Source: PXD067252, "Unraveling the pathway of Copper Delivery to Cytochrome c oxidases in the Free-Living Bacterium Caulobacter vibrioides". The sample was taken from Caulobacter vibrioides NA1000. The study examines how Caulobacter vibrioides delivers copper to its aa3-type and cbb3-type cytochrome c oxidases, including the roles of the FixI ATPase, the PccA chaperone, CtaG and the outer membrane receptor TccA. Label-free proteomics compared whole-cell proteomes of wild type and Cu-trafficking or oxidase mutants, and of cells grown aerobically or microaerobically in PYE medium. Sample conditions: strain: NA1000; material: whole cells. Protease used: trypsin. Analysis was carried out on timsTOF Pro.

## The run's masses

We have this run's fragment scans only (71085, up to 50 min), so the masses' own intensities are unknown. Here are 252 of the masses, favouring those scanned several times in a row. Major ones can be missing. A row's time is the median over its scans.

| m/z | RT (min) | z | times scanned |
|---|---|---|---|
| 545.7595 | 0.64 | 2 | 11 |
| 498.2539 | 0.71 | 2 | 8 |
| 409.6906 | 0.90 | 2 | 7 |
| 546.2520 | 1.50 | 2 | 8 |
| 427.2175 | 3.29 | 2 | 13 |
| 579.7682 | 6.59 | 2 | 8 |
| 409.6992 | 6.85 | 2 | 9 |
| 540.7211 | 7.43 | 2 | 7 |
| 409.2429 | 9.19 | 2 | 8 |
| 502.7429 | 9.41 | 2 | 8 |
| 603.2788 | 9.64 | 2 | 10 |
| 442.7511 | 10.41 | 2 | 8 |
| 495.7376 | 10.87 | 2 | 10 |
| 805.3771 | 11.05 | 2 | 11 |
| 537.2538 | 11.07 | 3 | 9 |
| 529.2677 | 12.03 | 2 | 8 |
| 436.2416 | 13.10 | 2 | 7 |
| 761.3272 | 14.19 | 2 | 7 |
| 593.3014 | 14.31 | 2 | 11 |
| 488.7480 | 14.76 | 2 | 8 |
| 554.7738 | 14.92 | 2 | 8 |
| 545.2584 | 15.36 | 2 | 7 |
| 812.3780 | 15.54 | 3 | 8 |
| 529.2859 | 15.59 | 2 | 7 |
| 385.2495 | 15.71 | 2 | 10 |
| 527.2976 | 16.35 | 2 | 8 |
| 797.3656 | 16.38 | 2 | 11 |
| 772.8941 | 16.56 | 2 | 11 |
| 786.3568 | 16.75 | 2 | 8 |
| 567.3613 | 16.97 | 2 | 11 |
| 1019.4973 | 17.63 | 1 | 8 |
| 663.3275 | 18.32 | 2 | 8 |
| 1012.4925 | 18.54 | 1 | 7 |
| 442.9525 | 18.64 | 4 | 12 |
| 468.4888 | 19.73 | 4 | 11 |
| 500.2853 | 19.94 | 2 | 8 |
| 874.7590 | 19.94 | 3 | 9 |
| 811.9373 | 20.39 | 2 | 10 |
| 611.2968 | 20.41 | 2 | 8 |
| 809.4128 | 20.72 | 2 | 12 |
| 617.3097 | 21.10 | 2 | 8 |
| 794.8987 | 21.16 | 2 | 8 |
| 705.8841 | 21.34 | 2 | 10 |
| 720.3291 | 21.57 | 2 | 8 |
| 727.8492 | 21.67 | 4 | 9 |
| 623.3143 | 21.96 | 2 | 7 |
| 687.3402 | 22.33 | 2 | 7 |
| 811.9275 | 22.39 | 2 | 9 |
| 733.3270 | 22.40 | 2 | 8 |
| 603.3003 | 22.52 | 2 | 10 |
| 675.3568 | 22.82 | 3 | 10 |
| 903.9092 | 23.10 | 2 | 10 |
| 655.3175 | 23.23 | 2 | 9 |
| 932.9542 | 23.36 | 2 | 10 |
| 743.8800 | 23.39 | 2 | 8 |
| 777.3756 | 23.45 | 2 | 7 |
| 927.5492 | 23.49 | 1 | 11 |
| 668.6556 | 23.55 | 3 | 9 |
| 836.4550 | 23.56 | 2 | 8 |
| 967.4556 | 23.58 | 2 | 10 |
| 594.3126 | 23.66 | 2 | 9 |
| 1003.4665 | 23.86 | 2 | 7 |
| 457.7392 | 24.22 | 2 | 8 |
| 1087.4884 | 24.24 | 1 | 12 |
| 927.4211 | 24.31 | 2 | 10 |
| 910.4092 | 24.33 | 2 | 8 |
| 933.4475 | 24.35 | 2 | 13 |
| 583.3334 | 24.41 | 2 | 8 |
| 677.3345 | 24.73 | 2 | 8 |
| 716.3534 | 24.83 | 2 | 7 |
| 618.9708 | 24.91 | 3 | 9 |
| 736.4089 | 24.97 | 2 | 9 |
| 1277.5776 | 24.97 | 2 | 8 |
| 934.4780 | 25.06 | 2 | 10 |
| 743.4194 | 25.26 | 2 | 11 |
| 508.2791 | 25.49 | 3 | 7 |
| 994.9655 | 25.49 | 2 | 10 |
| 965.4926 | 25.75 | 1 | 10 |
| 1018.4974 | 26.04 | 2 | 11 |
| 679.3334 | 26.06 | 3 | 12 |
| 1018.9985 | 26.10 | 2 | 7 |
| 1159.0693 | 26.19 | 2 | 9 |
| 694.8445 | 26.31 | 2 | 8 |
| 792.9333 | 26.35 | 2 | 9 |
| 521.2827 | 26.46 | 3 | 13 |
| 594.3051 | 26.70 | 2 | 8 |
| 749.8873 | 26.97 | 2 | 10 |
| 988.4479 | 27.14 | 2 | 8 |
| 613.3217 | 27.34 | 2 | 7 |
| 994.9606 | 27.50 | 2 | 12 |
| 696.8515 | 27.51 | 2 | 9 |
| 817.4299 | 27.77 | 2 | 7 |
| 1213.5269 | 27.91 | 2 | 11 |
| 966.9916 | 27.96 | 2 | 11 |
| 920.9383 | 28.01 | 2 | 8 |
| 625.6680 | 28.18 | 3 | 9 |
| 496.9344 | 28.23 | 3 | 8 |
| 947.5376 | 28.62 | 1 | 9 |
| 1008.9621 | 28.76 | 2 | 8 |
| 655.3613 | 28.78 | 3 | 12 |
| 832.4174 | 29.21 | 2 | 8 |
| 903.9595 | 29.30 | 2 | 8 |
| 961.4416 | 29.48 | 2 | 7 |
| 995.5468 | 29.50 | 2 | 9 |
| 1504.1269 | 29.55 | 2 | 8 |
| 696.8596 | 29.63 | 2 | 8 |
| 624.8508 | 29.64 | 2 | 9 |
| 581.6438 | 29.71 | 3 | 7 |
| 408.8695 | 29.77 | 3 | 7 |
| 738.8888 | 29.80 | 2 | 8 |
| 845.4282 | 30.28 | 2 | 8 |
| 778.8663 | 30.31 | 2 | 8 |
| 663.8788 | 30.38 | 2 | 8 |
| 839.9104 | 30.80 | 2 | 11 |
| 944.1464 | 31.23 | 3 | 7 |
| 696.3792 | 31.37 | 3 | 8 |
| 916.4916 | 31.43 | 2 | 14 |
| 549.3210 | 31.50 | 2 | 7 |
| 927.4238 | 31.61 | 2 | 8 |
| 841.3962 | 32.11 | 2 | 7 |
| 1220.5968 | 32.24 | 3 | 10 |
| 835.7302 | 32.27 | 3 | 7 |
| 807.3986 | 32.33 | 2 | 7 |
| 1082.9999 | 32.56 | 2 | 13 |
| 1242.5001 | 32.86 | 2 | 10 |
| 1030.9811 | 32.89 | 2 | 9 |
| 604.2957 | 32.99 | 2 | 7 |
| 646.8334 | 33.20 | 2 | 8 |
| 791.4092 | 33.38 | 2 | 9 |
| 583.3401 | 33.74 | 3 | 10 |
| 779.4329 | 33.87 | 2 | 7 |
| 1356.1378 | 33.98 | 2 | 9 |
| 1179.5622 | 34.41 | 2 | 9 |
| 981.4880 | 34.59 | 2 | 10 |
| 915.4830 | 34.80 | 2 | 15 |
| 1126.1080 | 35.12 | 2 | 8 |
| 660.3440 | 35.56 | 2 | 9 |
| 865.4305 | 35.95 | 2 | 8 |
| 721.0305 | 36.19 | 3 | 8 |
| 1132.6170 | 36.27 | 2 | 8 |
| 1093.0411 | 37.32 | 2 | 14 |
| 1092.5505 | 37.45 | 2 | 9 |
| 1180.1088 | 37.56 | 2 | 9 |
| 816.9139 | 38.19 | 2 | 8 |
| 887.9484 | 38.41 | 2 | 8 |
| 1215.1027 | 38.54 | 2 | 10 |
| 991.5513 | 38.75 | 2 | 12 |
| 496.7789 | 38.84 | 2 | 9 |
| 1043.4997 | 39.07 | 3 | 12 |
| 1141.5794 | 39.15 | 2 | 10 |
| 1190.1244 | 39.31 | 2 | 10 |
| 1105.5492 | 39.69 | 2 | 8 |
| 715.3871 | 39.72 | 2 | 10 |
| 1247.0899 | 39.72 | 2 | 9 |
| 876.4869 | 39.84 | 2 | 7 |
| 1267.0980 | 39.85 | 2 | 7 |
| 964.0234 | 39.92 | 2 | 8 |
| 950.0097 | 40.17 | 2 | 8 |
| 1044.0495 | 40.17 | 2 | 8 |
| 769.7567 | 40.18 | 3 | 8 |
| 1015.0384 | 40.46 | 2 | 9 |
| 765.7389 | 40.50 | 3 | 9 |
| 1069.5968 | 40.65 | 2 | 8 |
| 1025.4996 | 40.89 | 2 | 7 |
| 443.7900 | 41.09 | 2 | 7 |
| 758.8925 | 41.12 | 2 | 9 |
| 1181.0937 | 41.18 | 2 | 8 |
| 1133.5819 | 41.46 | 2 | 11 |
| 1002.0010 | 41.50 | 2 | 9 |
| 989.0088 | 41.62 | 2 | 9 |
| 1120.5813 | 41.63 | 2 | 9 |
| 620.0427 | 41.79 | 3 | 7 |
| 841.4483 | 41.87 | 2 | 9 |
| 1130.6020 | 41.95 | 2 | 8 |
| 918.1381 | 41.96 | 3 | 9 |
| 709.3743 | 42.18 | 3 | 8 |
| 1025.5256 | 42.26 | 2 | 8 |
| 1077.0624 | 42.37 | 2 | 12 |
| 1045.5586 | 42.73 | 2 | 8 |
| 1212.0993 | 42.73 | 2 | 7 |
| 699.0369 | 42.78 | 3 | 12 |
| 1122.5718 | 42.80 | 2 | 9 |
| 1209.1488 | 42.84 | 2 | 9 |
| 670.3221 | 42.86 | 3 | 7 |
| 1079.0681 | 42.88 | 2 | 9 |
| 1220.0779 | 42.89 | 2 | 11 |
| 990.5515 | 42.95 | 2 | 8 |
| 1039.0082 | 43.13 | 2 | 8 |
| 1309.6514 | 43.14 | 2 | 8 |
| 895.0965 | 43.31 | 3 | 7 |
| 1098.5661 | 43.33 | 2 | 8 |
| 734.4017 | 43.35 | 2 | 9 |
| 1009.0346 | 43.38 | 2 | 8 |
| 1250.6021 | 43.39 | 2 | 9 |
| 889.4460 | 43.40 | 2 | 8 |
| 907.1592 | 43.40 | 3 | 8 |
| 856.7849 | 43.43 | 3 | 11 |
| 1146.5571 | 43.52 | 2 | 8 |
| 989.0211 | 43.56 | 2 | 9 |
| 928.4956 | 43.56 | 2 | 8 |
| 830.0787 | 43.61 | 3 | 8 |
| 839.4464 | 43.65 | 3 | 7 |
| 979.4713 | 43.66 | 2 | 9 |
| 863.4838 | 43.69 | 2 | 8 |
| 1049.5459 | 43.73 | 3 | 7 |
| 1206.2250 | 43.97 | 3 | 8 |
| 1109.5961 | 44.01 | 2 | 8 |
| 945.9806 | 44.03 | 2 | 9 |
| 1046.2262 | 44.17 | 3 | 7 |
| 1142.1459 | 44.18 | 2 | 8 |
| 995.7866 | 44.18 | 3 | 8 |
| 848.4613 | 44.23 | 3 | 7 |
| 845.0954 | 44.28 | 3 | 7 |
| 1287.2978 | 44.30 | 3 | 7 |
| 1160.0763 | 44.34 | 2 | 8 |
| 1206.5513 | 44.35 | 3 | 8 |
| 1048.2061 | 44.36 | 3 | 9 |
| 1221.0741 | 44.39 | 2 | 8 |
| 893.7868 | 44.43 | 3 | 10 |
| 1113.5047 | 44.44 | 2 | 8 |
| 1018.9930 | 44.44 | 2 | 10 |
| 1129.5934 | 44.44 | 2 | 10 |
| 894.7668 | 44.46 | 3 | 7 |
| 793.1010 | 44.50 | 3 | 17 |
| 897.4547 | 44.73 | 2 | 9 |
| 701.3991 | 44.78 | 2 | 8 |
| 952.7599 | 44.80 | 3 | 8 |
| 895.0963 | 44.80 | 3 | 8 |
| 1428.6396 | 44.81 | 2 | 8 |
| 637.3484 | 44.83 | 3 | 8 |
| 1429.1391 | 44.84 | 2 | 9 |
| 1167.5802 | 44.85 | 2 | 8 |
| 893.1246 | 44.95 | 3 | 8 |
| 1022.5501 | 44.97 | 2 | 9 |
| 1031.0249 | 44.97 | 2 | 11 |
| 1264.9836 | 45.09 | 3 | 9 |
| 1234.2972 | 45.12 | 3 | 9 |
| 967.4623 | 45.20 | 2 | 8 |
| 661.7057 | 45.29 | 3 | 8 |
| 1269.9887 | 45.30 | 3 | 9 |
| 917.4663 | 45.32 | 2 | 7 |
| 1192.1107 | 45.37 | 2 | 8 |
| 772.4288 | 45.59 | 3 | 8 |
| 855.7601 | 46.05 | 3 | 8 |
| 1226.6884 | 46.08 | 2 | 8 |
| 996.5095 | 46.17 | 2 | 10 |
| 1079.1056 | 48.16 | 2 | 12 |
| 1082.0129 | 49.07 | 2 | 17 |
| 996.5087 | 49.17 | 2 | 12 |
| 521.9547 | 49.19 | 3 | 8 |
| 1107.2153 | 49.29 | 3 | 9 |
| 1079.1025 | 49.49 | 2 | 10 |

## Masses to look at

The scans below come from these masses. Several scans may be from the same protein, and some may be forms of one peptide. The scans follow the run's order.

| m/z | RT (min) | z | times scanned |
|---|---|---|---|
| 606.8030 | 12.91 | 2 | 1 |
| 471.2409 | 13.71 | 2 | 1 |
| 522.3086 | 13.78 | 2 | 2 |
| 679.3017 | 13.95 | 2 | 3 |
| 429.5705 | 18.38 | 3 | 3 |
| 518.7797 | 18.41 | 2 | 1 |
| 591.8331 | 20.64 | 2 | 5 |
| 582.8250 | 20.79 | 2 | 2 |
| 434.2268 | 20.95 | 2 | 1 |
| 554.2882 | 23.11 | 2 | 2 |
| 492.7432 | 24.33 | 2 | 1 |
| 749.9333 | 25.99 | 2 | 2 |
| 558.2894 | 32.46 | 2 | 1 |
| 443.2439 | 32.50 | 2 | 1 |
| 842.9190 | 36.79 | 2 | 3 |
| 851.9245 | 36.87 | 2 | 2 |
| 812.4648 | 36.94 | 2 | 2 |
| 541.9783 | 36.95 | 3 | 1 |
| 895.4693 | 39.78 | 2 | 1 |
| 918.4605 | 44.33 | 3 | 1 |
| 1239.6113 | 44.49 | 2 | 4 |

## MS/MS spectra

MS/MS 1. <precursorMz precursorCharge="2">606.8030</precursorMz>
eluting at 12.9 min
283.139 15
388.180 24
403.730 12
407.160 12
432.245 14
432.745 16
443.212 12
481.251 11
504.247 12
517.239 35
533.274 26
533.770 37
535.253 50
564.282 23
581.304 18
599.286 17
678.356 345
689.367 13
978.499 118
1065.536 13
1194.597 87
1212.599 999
Putative peptide: FSDGKPYKDR
Match confidence: confident, 99%
Peak assignments:
581.304  y4
678.356  y5
403.730  y6++
432.245  y7++
978.499  y8
1065.536  y9
533.274  y9++
407.160  b4
535.253  b5
564.282  y4-NH3
517.239  b5-H2O
1212.599  parent
504.247  PYKD internal

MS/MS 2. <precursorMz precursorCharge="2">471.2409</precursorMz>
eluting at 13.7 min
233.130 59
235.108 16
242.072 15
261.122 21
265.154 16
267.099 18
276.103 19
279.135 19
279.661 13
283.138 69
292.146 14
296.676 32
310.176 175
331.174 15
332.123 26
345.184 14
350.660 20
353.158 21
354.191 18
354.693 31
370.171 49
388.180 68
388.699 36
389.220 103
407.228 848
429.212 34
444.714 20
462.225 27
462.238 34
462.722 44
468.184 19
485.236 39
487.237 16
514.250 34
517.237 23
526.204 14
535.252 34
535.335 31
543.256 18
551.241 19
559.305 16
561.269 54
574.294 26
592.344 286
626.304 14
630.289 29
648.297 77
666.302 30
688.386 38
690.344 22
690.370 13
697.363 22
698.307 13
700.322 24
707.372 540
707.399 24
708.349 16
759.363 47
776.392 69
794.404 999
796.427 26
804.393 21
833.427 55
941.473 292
Compared with scan 1, this peptide measures about 271.12 Da lighter. Recurring here: that scan's b5. Shifted by that mass, divided by the ion's charge: that scan's y4 to 310.176 (y2 here), y5 to 407.228 (y3 here), y7++ to 296.676 (y5++ here), y8 to 707.372 (y6 here), y9 to 794.404 (y7 here).
Putative peptide: FSDGKPYK
Match confidence: confident, 99%
Peak assignments:
310.176  y2
407.228  y3
592.344  y5
296.676  y5++
707.372  y6
354.191  y6++
794.404  y7
235.108  b2
535.252  b5
389.220  y3-H2O
690.344  y6-NH3
345.184  y6-H2O++
776.392  y7-H2O
388.699  y7-H2O++
332.123  b3-H2O
517.237  b5-H2O
462.238  parent-H2O++
462.722  parent-NH3++
941.473  parent
233.130  PY-CO internal
261.122  PY internal
388.180  SDGK internal

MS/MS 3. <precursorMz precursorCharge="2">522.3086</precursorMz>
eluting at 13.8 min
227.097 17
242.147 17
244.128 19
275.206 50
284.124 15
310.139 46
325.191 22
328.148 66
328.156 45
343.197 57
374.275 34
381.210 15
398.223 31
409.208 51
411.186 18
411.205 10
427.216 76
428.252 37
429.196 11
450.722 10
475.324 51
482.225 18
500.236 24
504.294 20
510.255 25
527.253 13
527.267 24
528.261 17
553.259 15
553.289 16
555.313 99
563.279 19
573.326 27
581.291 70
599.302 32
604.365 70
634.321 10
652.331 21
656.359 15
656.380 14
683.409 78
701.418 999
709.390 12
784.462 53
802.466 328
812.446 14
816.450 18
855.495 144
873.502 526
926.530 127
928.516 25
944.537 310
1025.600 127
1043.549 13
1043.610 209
Putative peptide: VAATPETVKK
Match confidence: confident, 99%
Peak assignments:
275.206  y2
374.275  y3
475.324  y4
604.365  y5
701.418  y6
802.466  y7
873.502  y8
944.537  y9
242.147  b3
343.197  b4
683.409  y6-H2O
784.462  y7-H2O
855.495  y8-H2O
428.252  y8-H2O++
926.530  y9-H2O
652.331  b7-H2O
1043.610  parent
244.128  AAT internal
310.139  TPE-H2O internal
328.148  TPE internal
427.216  PETV internal
429.196  TPET internal
555.313  PETVK internal

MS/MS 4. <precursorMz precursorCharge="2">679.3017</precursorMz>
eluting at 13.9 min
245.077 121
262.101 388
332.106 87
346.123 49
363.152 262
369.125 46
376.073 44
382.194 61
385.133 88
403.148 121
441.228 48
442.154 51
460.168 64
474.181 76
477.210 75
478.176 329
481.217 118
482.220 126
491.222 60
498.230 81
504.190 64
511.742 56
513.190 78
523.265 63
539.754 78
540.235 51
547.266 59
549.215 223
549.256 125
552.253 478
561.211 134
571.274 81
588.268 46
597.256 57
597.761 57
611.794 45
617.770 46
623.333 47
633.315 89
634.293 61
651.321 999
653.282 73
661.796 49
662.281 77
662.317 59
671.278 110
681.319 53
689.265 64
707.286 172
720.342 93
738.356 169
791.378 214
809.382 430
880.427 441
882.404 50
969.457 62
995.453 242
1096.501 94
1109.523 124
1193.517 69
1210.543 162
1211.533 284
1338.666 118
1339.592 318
Putative peptide: unknown

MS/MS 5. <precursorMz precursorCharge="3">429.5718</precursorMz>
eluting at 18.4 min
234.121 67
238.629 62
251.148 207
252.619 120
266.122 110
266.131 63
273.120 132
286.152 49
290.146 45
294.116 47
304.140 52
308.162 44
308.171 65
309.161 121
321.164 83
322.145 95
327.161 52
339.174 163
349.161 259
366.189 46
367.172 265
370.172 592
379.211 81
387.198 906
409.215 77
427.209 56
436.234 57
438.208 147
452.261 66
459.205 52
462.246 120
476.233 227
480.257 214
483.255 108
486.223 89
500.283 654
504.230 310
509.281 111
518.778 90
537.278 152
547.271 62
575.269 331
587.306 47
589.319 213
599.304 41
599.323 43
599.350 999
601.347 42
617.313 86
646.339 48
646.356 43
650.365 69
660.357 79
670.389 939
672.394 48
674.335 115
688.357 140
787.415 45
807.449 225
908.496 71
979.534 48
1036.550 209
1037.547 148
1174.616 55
Putative peptide: LHGATHAVIPDR
Match confidence: confident, 99%
Peak assignments:
290.146  y2
387.198  y3
500.283  y4
599.350  y5
670.389  y6
807.449  y7
908.496  y8
979.534  y9
1036.550  y10
518.778  y10++
587.306  y11++
251.148  b2
308.171  b3
379.211  b4
480.257  b5
617.313  b6
309.161  b6++
688.357  b7
787.415  b8
273.120  y2-NH3
370.172  y3-NH3
483.255  y4-NH3
462.246  b5-H2O
599.304  b6-H2O
452.261  a5
589.319  a6
660.357  a7
266.122  HGA internal
367.172  HGAT internal
1037.547  y10 M+1

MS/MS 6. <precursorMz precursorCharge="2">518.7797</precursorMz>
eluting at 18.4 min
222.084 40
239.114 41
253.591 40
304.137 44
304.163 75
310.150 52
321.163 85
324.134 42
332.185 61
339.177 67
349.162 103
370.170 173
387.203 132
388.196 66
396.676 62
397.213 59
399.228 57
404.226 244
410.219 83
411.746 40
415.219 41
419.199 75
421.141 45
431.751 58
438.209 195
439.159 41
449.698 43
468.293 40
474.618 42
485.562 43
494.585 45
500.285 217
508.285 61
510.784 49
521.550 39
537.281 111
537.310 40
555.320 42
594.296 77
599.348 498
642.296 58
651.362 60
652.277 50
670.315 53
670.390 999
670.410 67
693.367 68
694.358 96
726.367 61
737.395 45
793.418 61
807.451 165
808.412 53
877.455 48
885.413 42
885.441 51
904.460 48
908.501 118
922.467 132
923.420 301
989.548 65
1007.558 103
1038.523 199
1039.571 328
Compared with scan 5, the neutral mass is about 250.15 Da lighter. Recurring here: that scan's y3, y4, y5, y6, y7 and y8. Moved by the same mass: that scan's b7 to 438.209 (b5 here).
Putative peptide: GATHAVIPDR
Match confidence: confident, 99%
Peak assignments:
387.203  y3
500.285  y4
599.348  y5
670.390  y6
807.451  y7
404.226  y7++
908.501  y8
438.209  b5
537.281  b6
370.170  y3-NH3
349.162  b4-H2O
410.219  a5
239.114  TH internal
310.150  ATH internal

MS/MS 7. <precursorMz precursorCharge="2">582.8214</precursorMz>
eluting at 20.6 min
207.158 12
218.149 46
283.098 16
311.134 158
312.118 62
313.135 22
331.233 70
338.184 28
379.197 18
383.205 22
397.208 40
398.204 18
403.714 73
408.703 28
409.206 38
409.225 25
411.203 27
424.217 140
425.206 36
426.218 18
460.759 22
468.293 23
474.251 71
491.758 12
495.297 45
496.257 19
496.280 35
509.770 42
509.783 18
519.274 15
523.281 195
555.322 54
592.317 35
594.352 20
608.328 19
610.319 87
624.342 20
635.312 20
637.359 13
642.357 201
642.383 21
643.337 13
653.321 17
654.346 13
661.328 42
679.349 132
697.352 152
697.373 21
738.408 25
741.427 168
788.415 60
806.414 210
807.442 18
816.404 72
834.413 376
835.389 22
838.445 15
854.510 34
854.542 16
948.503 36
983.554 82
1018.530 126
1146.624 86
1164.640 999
Putative peptide: QAE[-18.0106]LVSSHIAK
Match confidence: tentative, 45%
Peak assignments:
218.149  y2
331.233  y3
468.293  y4
555.322  y5
642.357  y6
741.427  y7
854.510  y8
311.134  b3
424.217  b4
523.281  b5
610.319  b6
697.352  b7
834.413  b8
474.251  b9++
1018.530  b10
509.770  b10++
624.342  y6-H2O
948.503  y9-NH3
509.783  y10-H2O++
592.317  b6-H2O
679.349  b7-H2O
816.404  b8-H2O
408.703  b8-H2O++
806.414  a8
1164.640  parent
338.184  SHI internal

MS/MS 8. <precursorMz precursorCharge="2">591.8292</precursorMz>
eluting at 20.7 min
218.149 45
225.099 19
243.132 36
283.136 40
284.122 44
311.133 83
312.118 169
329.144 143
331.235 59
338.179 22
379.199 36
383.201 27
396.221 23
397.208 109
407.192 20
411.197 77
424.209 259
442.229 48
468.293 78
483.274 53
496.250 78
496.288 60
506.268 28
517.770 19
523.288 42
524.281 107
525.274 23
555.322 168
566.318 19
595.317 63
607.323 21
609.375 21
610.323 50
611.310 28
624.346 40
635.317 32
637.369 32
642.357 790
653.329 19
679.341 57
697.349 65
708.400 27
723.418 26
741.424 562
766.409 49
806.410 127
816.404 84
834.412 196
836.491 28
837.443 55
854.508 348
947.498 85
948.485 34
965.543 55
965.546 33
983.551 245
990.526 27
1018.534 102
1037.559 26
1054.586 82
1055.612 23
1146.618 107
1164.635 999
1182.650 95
Putative peptide: QAELVSSHIAK
Match confidence: confident, 99%
Peak assignments:
218.149  y2
331.235  y3
468.293  y4
555.322  y5
642.357  y6
741.424  y7
854.508  y8
983.551  y9
1054.586  y10
329.144  b3
442.229  b4
624.346  y6-H2O
723.418  y7-H2O
836.491  y8-H2O
965.543  y9-H2O
483.274  y9-H2O++
1037.559  y10-NH3
311.133  b3-H2O
312.118  b3-NH3
523.288  b5-H2O
610.323  b6-H2O
697.349  b7-H2O
834.412  b8-H2O
947.498  b9-H2O
948.485  b9-NH3
1018.534  b10-H2O
1182.650  parent
225.099  SH internal
243.132  EL internal
338.179  SHI internal
411.197  VSSH internal

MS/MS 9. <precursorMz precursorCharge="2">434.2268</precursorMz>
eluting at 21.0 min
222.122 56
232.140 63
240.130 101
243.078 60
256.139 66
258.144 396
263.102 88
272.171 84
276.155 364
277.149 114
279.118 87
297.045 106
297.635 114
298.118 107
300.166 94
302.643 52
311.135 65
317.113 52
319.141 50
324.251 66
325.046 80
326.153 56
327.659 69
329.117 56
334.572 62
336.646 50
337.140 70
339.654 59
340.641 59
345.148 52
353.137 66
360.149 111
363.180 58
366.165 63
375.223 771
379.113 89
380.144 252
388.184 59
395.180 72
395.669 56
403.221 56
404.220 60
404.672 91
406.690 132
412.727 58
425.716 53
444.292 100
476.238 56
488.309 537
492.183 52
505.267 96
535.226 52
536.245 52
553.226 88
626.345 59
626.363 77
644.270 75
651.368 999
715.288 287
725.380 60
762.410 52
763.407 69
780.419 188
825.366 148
Putative peptide: SEYLVEK
Match confidence: confident, 99%
Peak assignments:
276.155  y2
375.223  y3
488.309  y4
651.368  y5
780.419  y6
380.144  b3
258.144  y2-H2O
762.410  y6-H2O
425.716  parent-NH3++
505.267  EYLV internal

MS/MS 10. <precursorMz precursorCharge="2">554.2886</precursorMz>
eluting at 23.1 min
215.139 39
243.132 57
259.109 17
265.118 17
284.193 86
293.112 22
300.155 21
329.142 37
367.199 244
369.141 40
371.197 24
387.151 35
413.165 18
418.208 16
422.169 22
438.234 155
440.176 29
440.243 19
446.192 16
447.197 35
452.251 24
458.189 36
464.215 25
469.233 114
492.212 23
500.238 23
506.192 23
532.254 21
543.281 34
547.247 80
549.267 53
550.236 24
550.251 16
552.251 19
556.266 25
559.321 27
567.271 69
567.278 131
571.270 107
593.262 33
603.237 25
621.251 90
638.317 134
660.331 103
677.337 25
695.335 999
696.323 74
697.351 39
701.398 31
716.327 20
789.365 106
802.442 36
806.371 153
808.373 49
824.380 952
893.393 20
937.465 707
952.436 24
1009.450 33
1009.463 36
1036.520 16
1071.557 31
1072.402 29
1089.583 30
Putative peptide: AVIEGAEAYGK
Match confidence: confident, 99%
Peak assignments:
367.199  y3
438.234  y4
567.278  y5
638.317  y6
695.335  y7
824.380  y8
937.465  y9
469.233  y9++
1036.520  y10
284.193  b3
549.267  y5-H2O
550.251  y5-NH3
677.337  y7-H2O
806.371  y8-H2O
452.251  b5-H2O
215.139  IE-CO internal
243.132  IE internal
300.155  IEG internal
387.151  EGAE internal

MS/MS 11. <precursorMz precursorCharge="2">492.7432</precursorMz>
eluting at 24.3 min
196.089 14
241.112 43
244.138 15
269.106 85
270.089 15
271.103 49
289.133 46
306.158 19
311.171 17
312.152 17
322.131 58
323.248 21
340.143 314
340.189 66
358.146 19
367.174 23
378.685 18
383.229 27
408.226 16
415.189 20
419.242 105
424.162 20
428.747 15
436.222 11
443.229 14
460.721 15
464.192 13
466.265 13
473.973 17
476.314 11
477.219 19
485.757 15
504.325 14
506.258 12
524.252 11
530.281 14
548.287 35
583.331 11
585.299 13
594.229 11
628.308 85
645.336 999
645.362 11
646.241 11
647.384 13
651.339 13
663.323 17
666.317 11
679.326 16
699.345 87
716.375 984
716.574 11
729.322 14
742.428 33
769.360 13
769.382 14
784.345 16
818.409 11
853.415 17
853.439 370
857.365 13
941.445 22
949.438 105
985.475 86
Putative peptide: MHAPELMR
Match confidence: confident, 99%
Peak assignments:
306.158  y2
419.242  y3
548.287  y4
645.336  y5
716.375  y6
853.439  y7
269.106  b2
340.143  b3
679.326  b6
289.133  y2-NH3
530.281  y4-H2O
628.308  y5-NH3
699.345  y6-NH3
322.131  b3-H2O
241.112  a2
312.152  a3
340.189  PEL internal

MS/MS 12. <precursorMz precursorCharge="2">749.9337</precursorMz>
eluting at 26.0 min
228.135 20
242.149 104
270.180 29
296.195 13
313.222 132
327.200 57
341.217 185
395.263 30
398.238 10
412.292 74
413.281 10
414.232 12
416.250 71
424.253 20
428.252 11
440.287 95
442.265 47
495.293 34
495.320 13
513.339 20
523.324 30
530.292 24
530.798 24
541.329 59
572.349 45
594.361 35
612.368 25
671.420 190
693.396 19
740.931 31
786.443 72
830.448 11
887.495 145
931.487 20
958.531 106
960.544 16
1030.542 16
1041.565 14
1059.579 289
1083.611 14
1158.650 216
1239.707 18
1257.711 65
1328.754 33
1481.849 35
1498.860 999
Putative peptide: LGAVVTATDVRPATK
Match confidence: confident, 99%
Peak assignments:
416.250  y4
572.349  y5
671.420  y6
786.443  y7
887.495  y8
958.531  y9
1059.579  y10
530.292  y10++
1158.650  y11
1257.711  y12
1328.754  y13
693.396  y14++
242.149  b3
341.217  b4
440.287  b5
541.329  b6
612.368  b7
1083.611  b11
398.238  y4-H2O
1041.565  y10-H2O
1239.707  y12-H2O
523.324  b6-H2O
594.361  b7-H2O
313.222  a4
412.292  a5
513.339  a6
740.931  parent-H2O++
1498.860  parent
228.135  GAV internal
270.180  AVV internal
327.200  GAVV internal
530.798  y10++ M+1

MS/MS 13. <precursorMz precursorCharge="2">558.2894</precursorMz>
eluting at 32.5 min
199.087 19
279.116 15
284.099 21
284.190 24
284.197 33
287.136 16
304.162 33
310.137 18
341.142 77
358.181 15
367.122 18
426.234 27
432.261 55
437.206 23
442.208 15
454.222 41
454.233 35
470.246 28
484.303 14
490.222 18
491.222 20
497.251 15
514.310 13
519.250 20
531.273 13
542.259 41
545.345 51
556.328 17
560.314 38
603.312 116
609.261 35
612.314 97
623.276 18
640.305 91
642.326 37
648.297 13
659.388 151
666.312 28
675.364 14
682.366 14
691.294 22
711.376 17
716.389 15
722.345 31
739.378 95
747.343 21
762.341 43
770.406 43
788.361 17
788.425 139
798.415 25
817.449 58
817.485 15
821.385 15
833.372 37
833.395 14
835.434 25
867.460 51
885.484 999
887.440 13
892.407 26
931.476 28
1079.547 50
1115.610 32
Putative peptide: ETPENLWVK
Match confidence: confident, 99%
Peak assignments:
432.261  y3
545.345  y4
659.388  y5
788.425  y6
885.484  y7
310.137  b3-H2O
666.312  b6-H2O
454.233  PENL internal
640.305  PENLW internal
739.378  PENLWV internal

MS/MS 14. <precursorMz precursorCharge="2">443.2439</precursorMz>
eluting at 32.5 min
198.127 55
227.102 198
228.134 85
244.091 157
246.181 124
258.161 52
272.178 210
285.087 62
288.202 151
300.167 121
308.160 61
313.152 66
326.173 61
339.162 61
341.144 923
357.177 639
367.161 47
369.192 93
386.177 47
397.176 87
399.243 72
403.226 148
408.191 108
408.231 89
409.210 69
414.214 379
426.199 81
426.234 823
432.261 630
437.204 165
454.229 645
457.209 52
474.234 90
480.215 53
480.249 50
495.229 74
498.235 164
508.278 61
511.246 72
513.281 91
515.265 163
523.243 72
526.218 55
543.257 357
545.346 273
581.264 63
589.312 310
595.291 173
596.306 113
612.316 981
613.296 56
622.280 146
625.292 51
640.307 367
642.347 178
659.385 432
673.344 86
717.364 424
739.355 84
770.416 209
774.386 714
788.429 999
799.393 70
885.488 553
Relative to scan 13, this peptide measures about 230.09 Da lighter. The peaks in common include that scan's y3, y4, y5 and y6.
Putative peptide: PENLWVK
Match confidence: confident, 98%
Peak assignments:
246.181  y2
432.261  y3
545.346  y4
659.385  y5
788.429  y6
227.102  b2
341.144  b3
454.229  b4
640.307  b5
770.416  y6-H2O
437.204  b4-NH3
313.152  a3
426.234  a4
612.316  a5
357.177  ENL internal
414.214  NLW internal
513.281  NLWV internal
543.257  ENLW internal

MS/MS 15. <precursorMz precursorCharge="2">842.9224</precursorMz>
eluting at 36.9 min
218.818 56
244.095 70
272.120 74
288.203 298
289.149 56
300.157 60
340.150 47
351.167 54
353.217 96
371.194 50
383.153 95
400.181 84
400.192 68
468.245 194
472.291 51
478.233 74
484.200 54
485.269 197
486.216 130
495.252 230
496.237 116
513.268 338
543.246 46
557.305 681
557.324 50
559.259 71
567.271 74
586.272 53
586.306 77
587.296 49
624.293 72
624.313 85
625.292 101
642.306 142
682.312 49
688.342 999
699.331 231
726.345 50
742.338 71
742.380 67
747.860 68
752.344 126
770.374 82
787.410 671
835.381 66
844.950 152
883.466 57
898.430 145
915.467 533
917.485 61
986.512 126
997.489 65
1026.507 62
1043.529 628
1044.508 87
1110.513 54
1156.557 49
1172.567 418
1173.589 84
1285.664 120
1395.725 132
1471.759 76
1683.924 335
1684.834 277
Putative peptide: GVDQLEGAQVMAT[-18.0106]DLR
Match confidence: tentative, 60%
Could also be: GVDQLEGAQVMATD[-18.0106]LR [doubtful, 30%]
Peak assignments under the best match:
288.203  y2
557.305  y5
688.342  y6
787.410  y7
915.467  y8
986.512  y9
1043.529  y10
1172.567  y11
1285.664  y12
272.120  b3
400.181  b4
513.268  b5
642.306  b6
699.331  b7
770.374  b8
898.430  b9
997.489  b10
1026.507  y10-NH3
1395.725  y13-H2O
383.153  b4-NH3
495.252  b5-H2O
496.237  b5-NH3
624.293  b6-H2O
625.292  b6-NH3
682.312  b7-NH3
752.344  b8-H2O
1110.513  b11-H2O
485.269  a5
1684.834  parent
244.095  DQ internal
300.157  LEG internal
371.194  QLE internal
486.216  DQLE internal

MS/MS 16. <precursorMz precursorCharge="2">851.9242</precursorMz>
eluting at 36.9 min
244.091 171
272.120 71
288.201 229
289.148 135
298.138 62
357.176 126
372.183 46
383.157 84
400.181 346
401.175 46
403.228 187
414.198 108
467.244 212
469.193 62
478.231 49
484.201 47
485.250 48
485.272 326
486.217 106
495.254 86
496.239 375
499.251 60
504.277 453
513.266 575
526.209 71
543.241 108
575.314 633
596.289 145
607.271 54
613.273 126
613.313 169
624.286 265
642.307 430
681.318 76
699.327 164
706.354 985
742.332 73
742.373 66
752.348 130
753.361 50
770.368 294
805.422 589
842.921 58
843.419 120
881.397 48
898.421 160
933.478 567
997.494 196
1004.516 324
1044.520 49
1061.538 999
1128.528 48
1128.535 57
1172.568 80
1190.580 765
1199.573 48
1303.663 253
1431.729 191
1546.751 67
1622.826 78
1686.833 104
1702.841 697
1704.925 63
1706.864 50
Putative peptide: GVDQLEGAQVMATDLR
Match confidence: confident, 99%
Peak assignments:
288.201  y2
403.228  y3
504.277  y4
575.314  y5
706.354  y6
805.422  y7
933.478  y8
467.244  y8++
1004.516  y9
1061.538  y10
1190.580  y11
1303.663  y12
1431.729  y13
1546.751  y14
272.120  b3
400.181  b4
513.266  b5
642.307  b6
699.327  b7
770.368  b8
898.421  b9
997.494  b10
1128.535  b11
1199.573  b12
1044.520  y10-NH3
1172.568  y11-H2O
383.157  b4-NH3
495.254  b5-H2O
496.239  b5-NH3
681.318  b7-H2O
752.348  b8-H2O
881.397  b9-NH3
485.272  a5
742.373  a8
842.921  parent-H2O++
843.419  parent-NH3++
1702.841  parent
244.091  DQ internal
357.176  DQL internal
486.217  DQLE internal

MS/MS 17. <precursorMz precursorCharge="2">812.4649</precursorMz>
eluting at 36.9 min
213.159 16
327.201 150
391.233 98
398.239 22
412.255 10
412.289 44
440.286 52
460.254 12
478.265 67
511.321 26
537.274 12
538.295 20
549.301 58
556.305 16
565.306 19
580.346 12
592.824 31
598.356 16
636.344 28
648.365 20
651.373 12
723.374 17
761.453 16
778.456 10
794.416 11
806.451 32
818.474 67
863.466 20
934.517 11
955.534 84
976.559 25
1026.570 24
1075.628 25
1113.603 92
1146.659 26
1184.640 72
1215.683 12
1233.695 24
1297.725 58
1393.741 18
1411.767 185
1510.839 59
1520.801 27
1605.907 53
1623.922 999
Putative peptide: IVNIASAHGLVASPFK
Match confidence: confident, 99%
Peak assignments:
391.233  y3
478.265  y4
549.301  y5
648.365  y6
761.453  y7
818.474  y8
955.534  y9
1026.570  y10
1113.603  y11
1184.640  y12
592.824  y12++
1297.725  y13
1411.767  y14
1510.839  y15
213.159  b2
327.201  b3
440.286  b4
511.321  b5
598.356  b6
806.451  b8
863.466  b9
976.559  b10
1075.628  b11
1146.659  b12
1233.695  b13
460.254  y4-H2O
1393.741  y14-H2O
580.346  b6-H2O
651.373  b7-H2O
1215.683  b13-H2O
412.289  a4
778.456  a8
1623.922  parent
398.239  VNIA internal

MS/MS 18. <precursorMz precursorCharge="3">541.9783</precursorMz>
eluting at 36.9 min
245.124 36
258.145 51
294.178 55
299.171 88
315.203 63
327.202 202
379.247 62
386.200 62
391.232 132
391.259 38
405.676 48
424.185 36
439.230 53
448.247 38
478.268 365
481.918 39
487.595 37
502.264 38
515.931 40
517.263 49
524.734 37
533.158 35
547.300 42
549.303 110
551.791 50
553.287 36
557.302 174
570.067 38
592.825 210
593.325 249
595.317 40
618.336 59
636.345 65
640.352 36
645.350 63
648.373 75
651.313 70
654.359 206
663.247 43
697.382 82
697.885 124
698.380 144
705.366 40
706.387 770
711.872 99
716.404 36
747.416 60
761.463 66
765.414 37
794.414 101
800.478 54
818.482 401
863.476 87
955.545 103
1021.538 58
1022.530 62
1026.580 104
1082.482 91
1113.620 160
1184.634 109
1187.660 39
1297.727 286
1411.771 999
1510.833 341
Same neutral mass as scan 17, at another charge and at about the same time. The peaks in common include that scan's y9, y10, y11, y12, y12++, y13, y14 and y15.
Putative peptide: IVNIASAHGLVASPFK
Match confidence: confident, 99%
Peak assignments:
294.178  y2
391.232  y3
478.268  y4
549.303  y5
648.373  y6
761.463  y7
818.482  y8
955.545  y9
1026.580  y10
1113.620  y11
557.302  y11++
1184.634  y12
592.825  y12++
1297.727  y13
1411.771  y14
706.387  y14++
1510.833  y15
327.202  b3
863.476  b9
800.478  y8-H2O
640.352  y13-H2O++
697.382  y14-H2O++
697.885  y14-NH3++
747.416  y15-NH3++
258.145  VAS internal
299.171  NIA internal
593.325  y12++ M+1
698.380  y14-NH3++ M+1

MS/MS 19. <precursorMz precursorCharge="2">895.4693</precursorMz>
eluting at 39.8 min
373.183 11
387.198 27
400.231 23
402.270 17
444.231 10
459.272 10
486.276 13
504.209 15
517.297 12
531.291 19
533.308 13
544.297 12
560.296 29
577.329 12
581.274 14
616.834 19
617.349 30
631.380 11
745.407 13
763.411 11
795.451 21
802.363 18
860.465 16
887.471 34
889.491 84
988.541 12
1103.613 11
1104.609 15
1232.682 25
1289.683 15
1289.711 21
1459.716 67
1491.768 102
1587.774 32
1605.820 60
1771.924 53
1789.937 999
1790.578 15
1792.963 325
Putative peptide: ALNPYQDKETLDALAK
Match confidence: confident, 99%
Peak assignments:
402.270  y4
517.297  y5
860.465  y8
1103.613  y10
1491.768  y13
1605.820  y14
802.363  b7
1459.716  b13
486.276  y9-NH3++
1587.774  y14-H2O
1789.937  parent
1104.609  y10 M+1

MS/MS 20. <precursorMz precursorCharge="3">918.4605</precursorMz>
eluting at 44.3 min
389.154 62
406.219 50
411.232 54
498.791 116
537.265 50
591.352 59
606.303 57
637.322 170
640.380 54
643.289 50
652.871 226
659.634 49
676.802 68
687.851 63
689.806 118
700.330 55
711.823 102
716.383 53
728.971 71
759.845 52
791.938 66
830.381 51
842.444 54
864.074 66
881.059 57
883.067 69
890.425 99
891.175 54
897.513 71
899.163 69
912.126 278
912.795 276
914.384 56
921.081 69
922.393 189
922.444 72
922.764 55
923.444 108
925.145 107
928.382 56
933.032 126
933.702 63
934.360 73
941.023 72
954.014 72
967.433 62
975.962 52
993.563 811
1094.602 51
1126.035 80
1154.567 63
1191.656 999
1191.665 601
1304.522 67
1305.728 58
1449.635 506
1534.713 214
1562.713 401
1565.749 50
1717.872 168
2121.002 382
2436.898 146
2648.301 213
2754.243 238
Putative peptide: FKFTFDDGQYEALPTPPVVEDPLK
Match confidence: tentative, 60%
Peak assignments:
993.563  y9
1094.602  y10
1191.665  y11
652.871  y12++
689.806  b11++
1449.635  b12
1562.713  b13
830.381  b14++
406.219  b3-NH3
1534.713  a13
912.795  parent-NH3+++
591.352  PTPPVV internal
637.322  PPVVED internal

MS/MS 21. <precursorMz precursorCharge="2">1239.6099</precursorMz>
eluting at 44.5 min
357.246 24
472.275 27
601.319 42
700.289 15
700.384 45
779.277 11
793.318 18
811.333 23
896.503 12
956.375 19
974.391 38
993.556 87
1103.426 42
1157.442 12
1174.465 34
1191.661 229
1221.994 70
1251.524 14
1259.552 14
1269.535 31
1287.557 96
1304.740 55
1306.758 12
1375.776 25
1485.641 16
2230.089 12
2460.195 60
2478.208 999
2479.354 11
Putative peptide: FTFDDGQYEALPTPPVVEDPLK
Match confidence: confident, 99%
Peak assignments:
357.246  y3
472.275  y4
601.319  y5
700.384  y6
896.503  y8
993.556  y9
1191.661  y11
1304.740  y12
1375.776  y13
2230.089  y20
811.333  b7
974.391  b8
1103.426  b9
1174.465  b10
1287.557  b11
1485.641  b13
793.318  b7-H2O
956.375  b8-H2O
1157.442  b10-NH3
1269.535  b11-H2O
1259.552  a11
2478.208  parent

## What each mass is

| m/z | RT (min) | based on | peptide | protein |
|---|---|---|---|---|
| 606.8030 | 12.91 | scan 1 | FSDGKPYKDR | accD |
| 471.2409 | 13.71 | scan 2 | FSDGKPYK | accD |
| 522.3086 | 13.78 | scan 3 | VAATPETVKK | NAD(P) transhydrogenase subunit alpha part 1 (A0A0H3CC88) |
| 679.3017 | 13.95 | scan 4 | not assigned | - |
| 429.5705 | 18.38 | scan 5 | LHGATHAVIPDR | murA |
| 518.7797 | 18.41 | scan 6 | GATHAVIPDR | murA |
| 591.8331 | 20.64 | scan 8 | QAELVSSHIAK | NAD(P) transhydrogenase subunit alpha part 1 (A0A0H3CC88) |
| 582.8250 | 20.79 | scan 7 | QAE[-18.0106]LVSSHIAK (only a guess) | NAD(P) transhydrogenase subunit alpha part 1 (A0A0H3CC88), if the peptide is right |
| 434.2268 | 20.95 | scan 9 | SEYLVEK | accD |
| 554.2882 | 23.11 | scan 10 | AVIEGAEAYGK | NAD(P) transhydrogenase subunit alpha part 1 (A0A0H3CC88) |
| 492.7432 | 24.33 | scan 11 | MHAPELMR | murA |
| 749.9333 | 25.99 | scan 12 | LGAVVTATDVRPATK | NAD(P) transhydrogenase subunit alpha part 1 (A0A0H3CC88) |
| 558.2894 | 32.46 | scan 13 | ETPENLWVK | accD |
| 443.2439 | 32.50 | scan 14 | PENLWVK | accD |
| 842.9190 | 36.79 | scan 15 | GVDQLEGAQVMAT[-18.0106]DLR (site uncertain) | murA |
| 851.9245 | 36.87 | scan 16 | GVDQLEGAQVMATDLR | murA |
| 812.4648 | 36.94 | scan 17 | IVNIASAHGLVASPFK | D-xylose 1-dehydrogenase (A0A0H3CDF4) |
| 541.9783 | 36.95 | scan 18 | IVNIASAHGLVASPFK | D-xylose 1-dehydrogenase (A0A0H3CDF4) |
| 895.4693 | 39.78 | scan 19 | ALNPYQDKETLDALAK | NAD(P) transhydrogenase subunit alpha part 1 (A0A0H3CC88) |
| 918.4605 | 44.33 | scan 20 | FKFTFDDGQYEALPTPPVVEDPLK (uncertain) | accD, if the peptide is right |
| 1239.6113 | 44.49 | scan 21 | FTFDDGQYEALPTPPVVEDPLK | accD |

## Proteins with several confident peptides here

- Scans 1, 2, 9, 13, 14 and 21: 6 peptides of Acetyl-coenzyme A carboxylase carboxyl transferase subunit beta (accD, B8H660). These scans cover residues 40-48, 84-115 and 269-275 of its 307 residues. Scan 20 may belong here too.
- Scans 3, 8, 10, 12 and 19: 5 peptides of NAD(P) transhydrogenase subunit alpha part 1 (CCNA_03414, A0A0H3CC88). These scans cover residues 19-28, 97-112, 146-156, 192-206 and 245-255 of its 380 residues. Scan 7 may belong here too.
- Scans 5, 6, 11, 15 and 16: 4 peptides of UDP-N-acetylglucosamine 1-carboxyvinyltransferase (murA, B8GZB1). These scans cover residues 226-237, 338-345 and 361-376 of its 429 residues.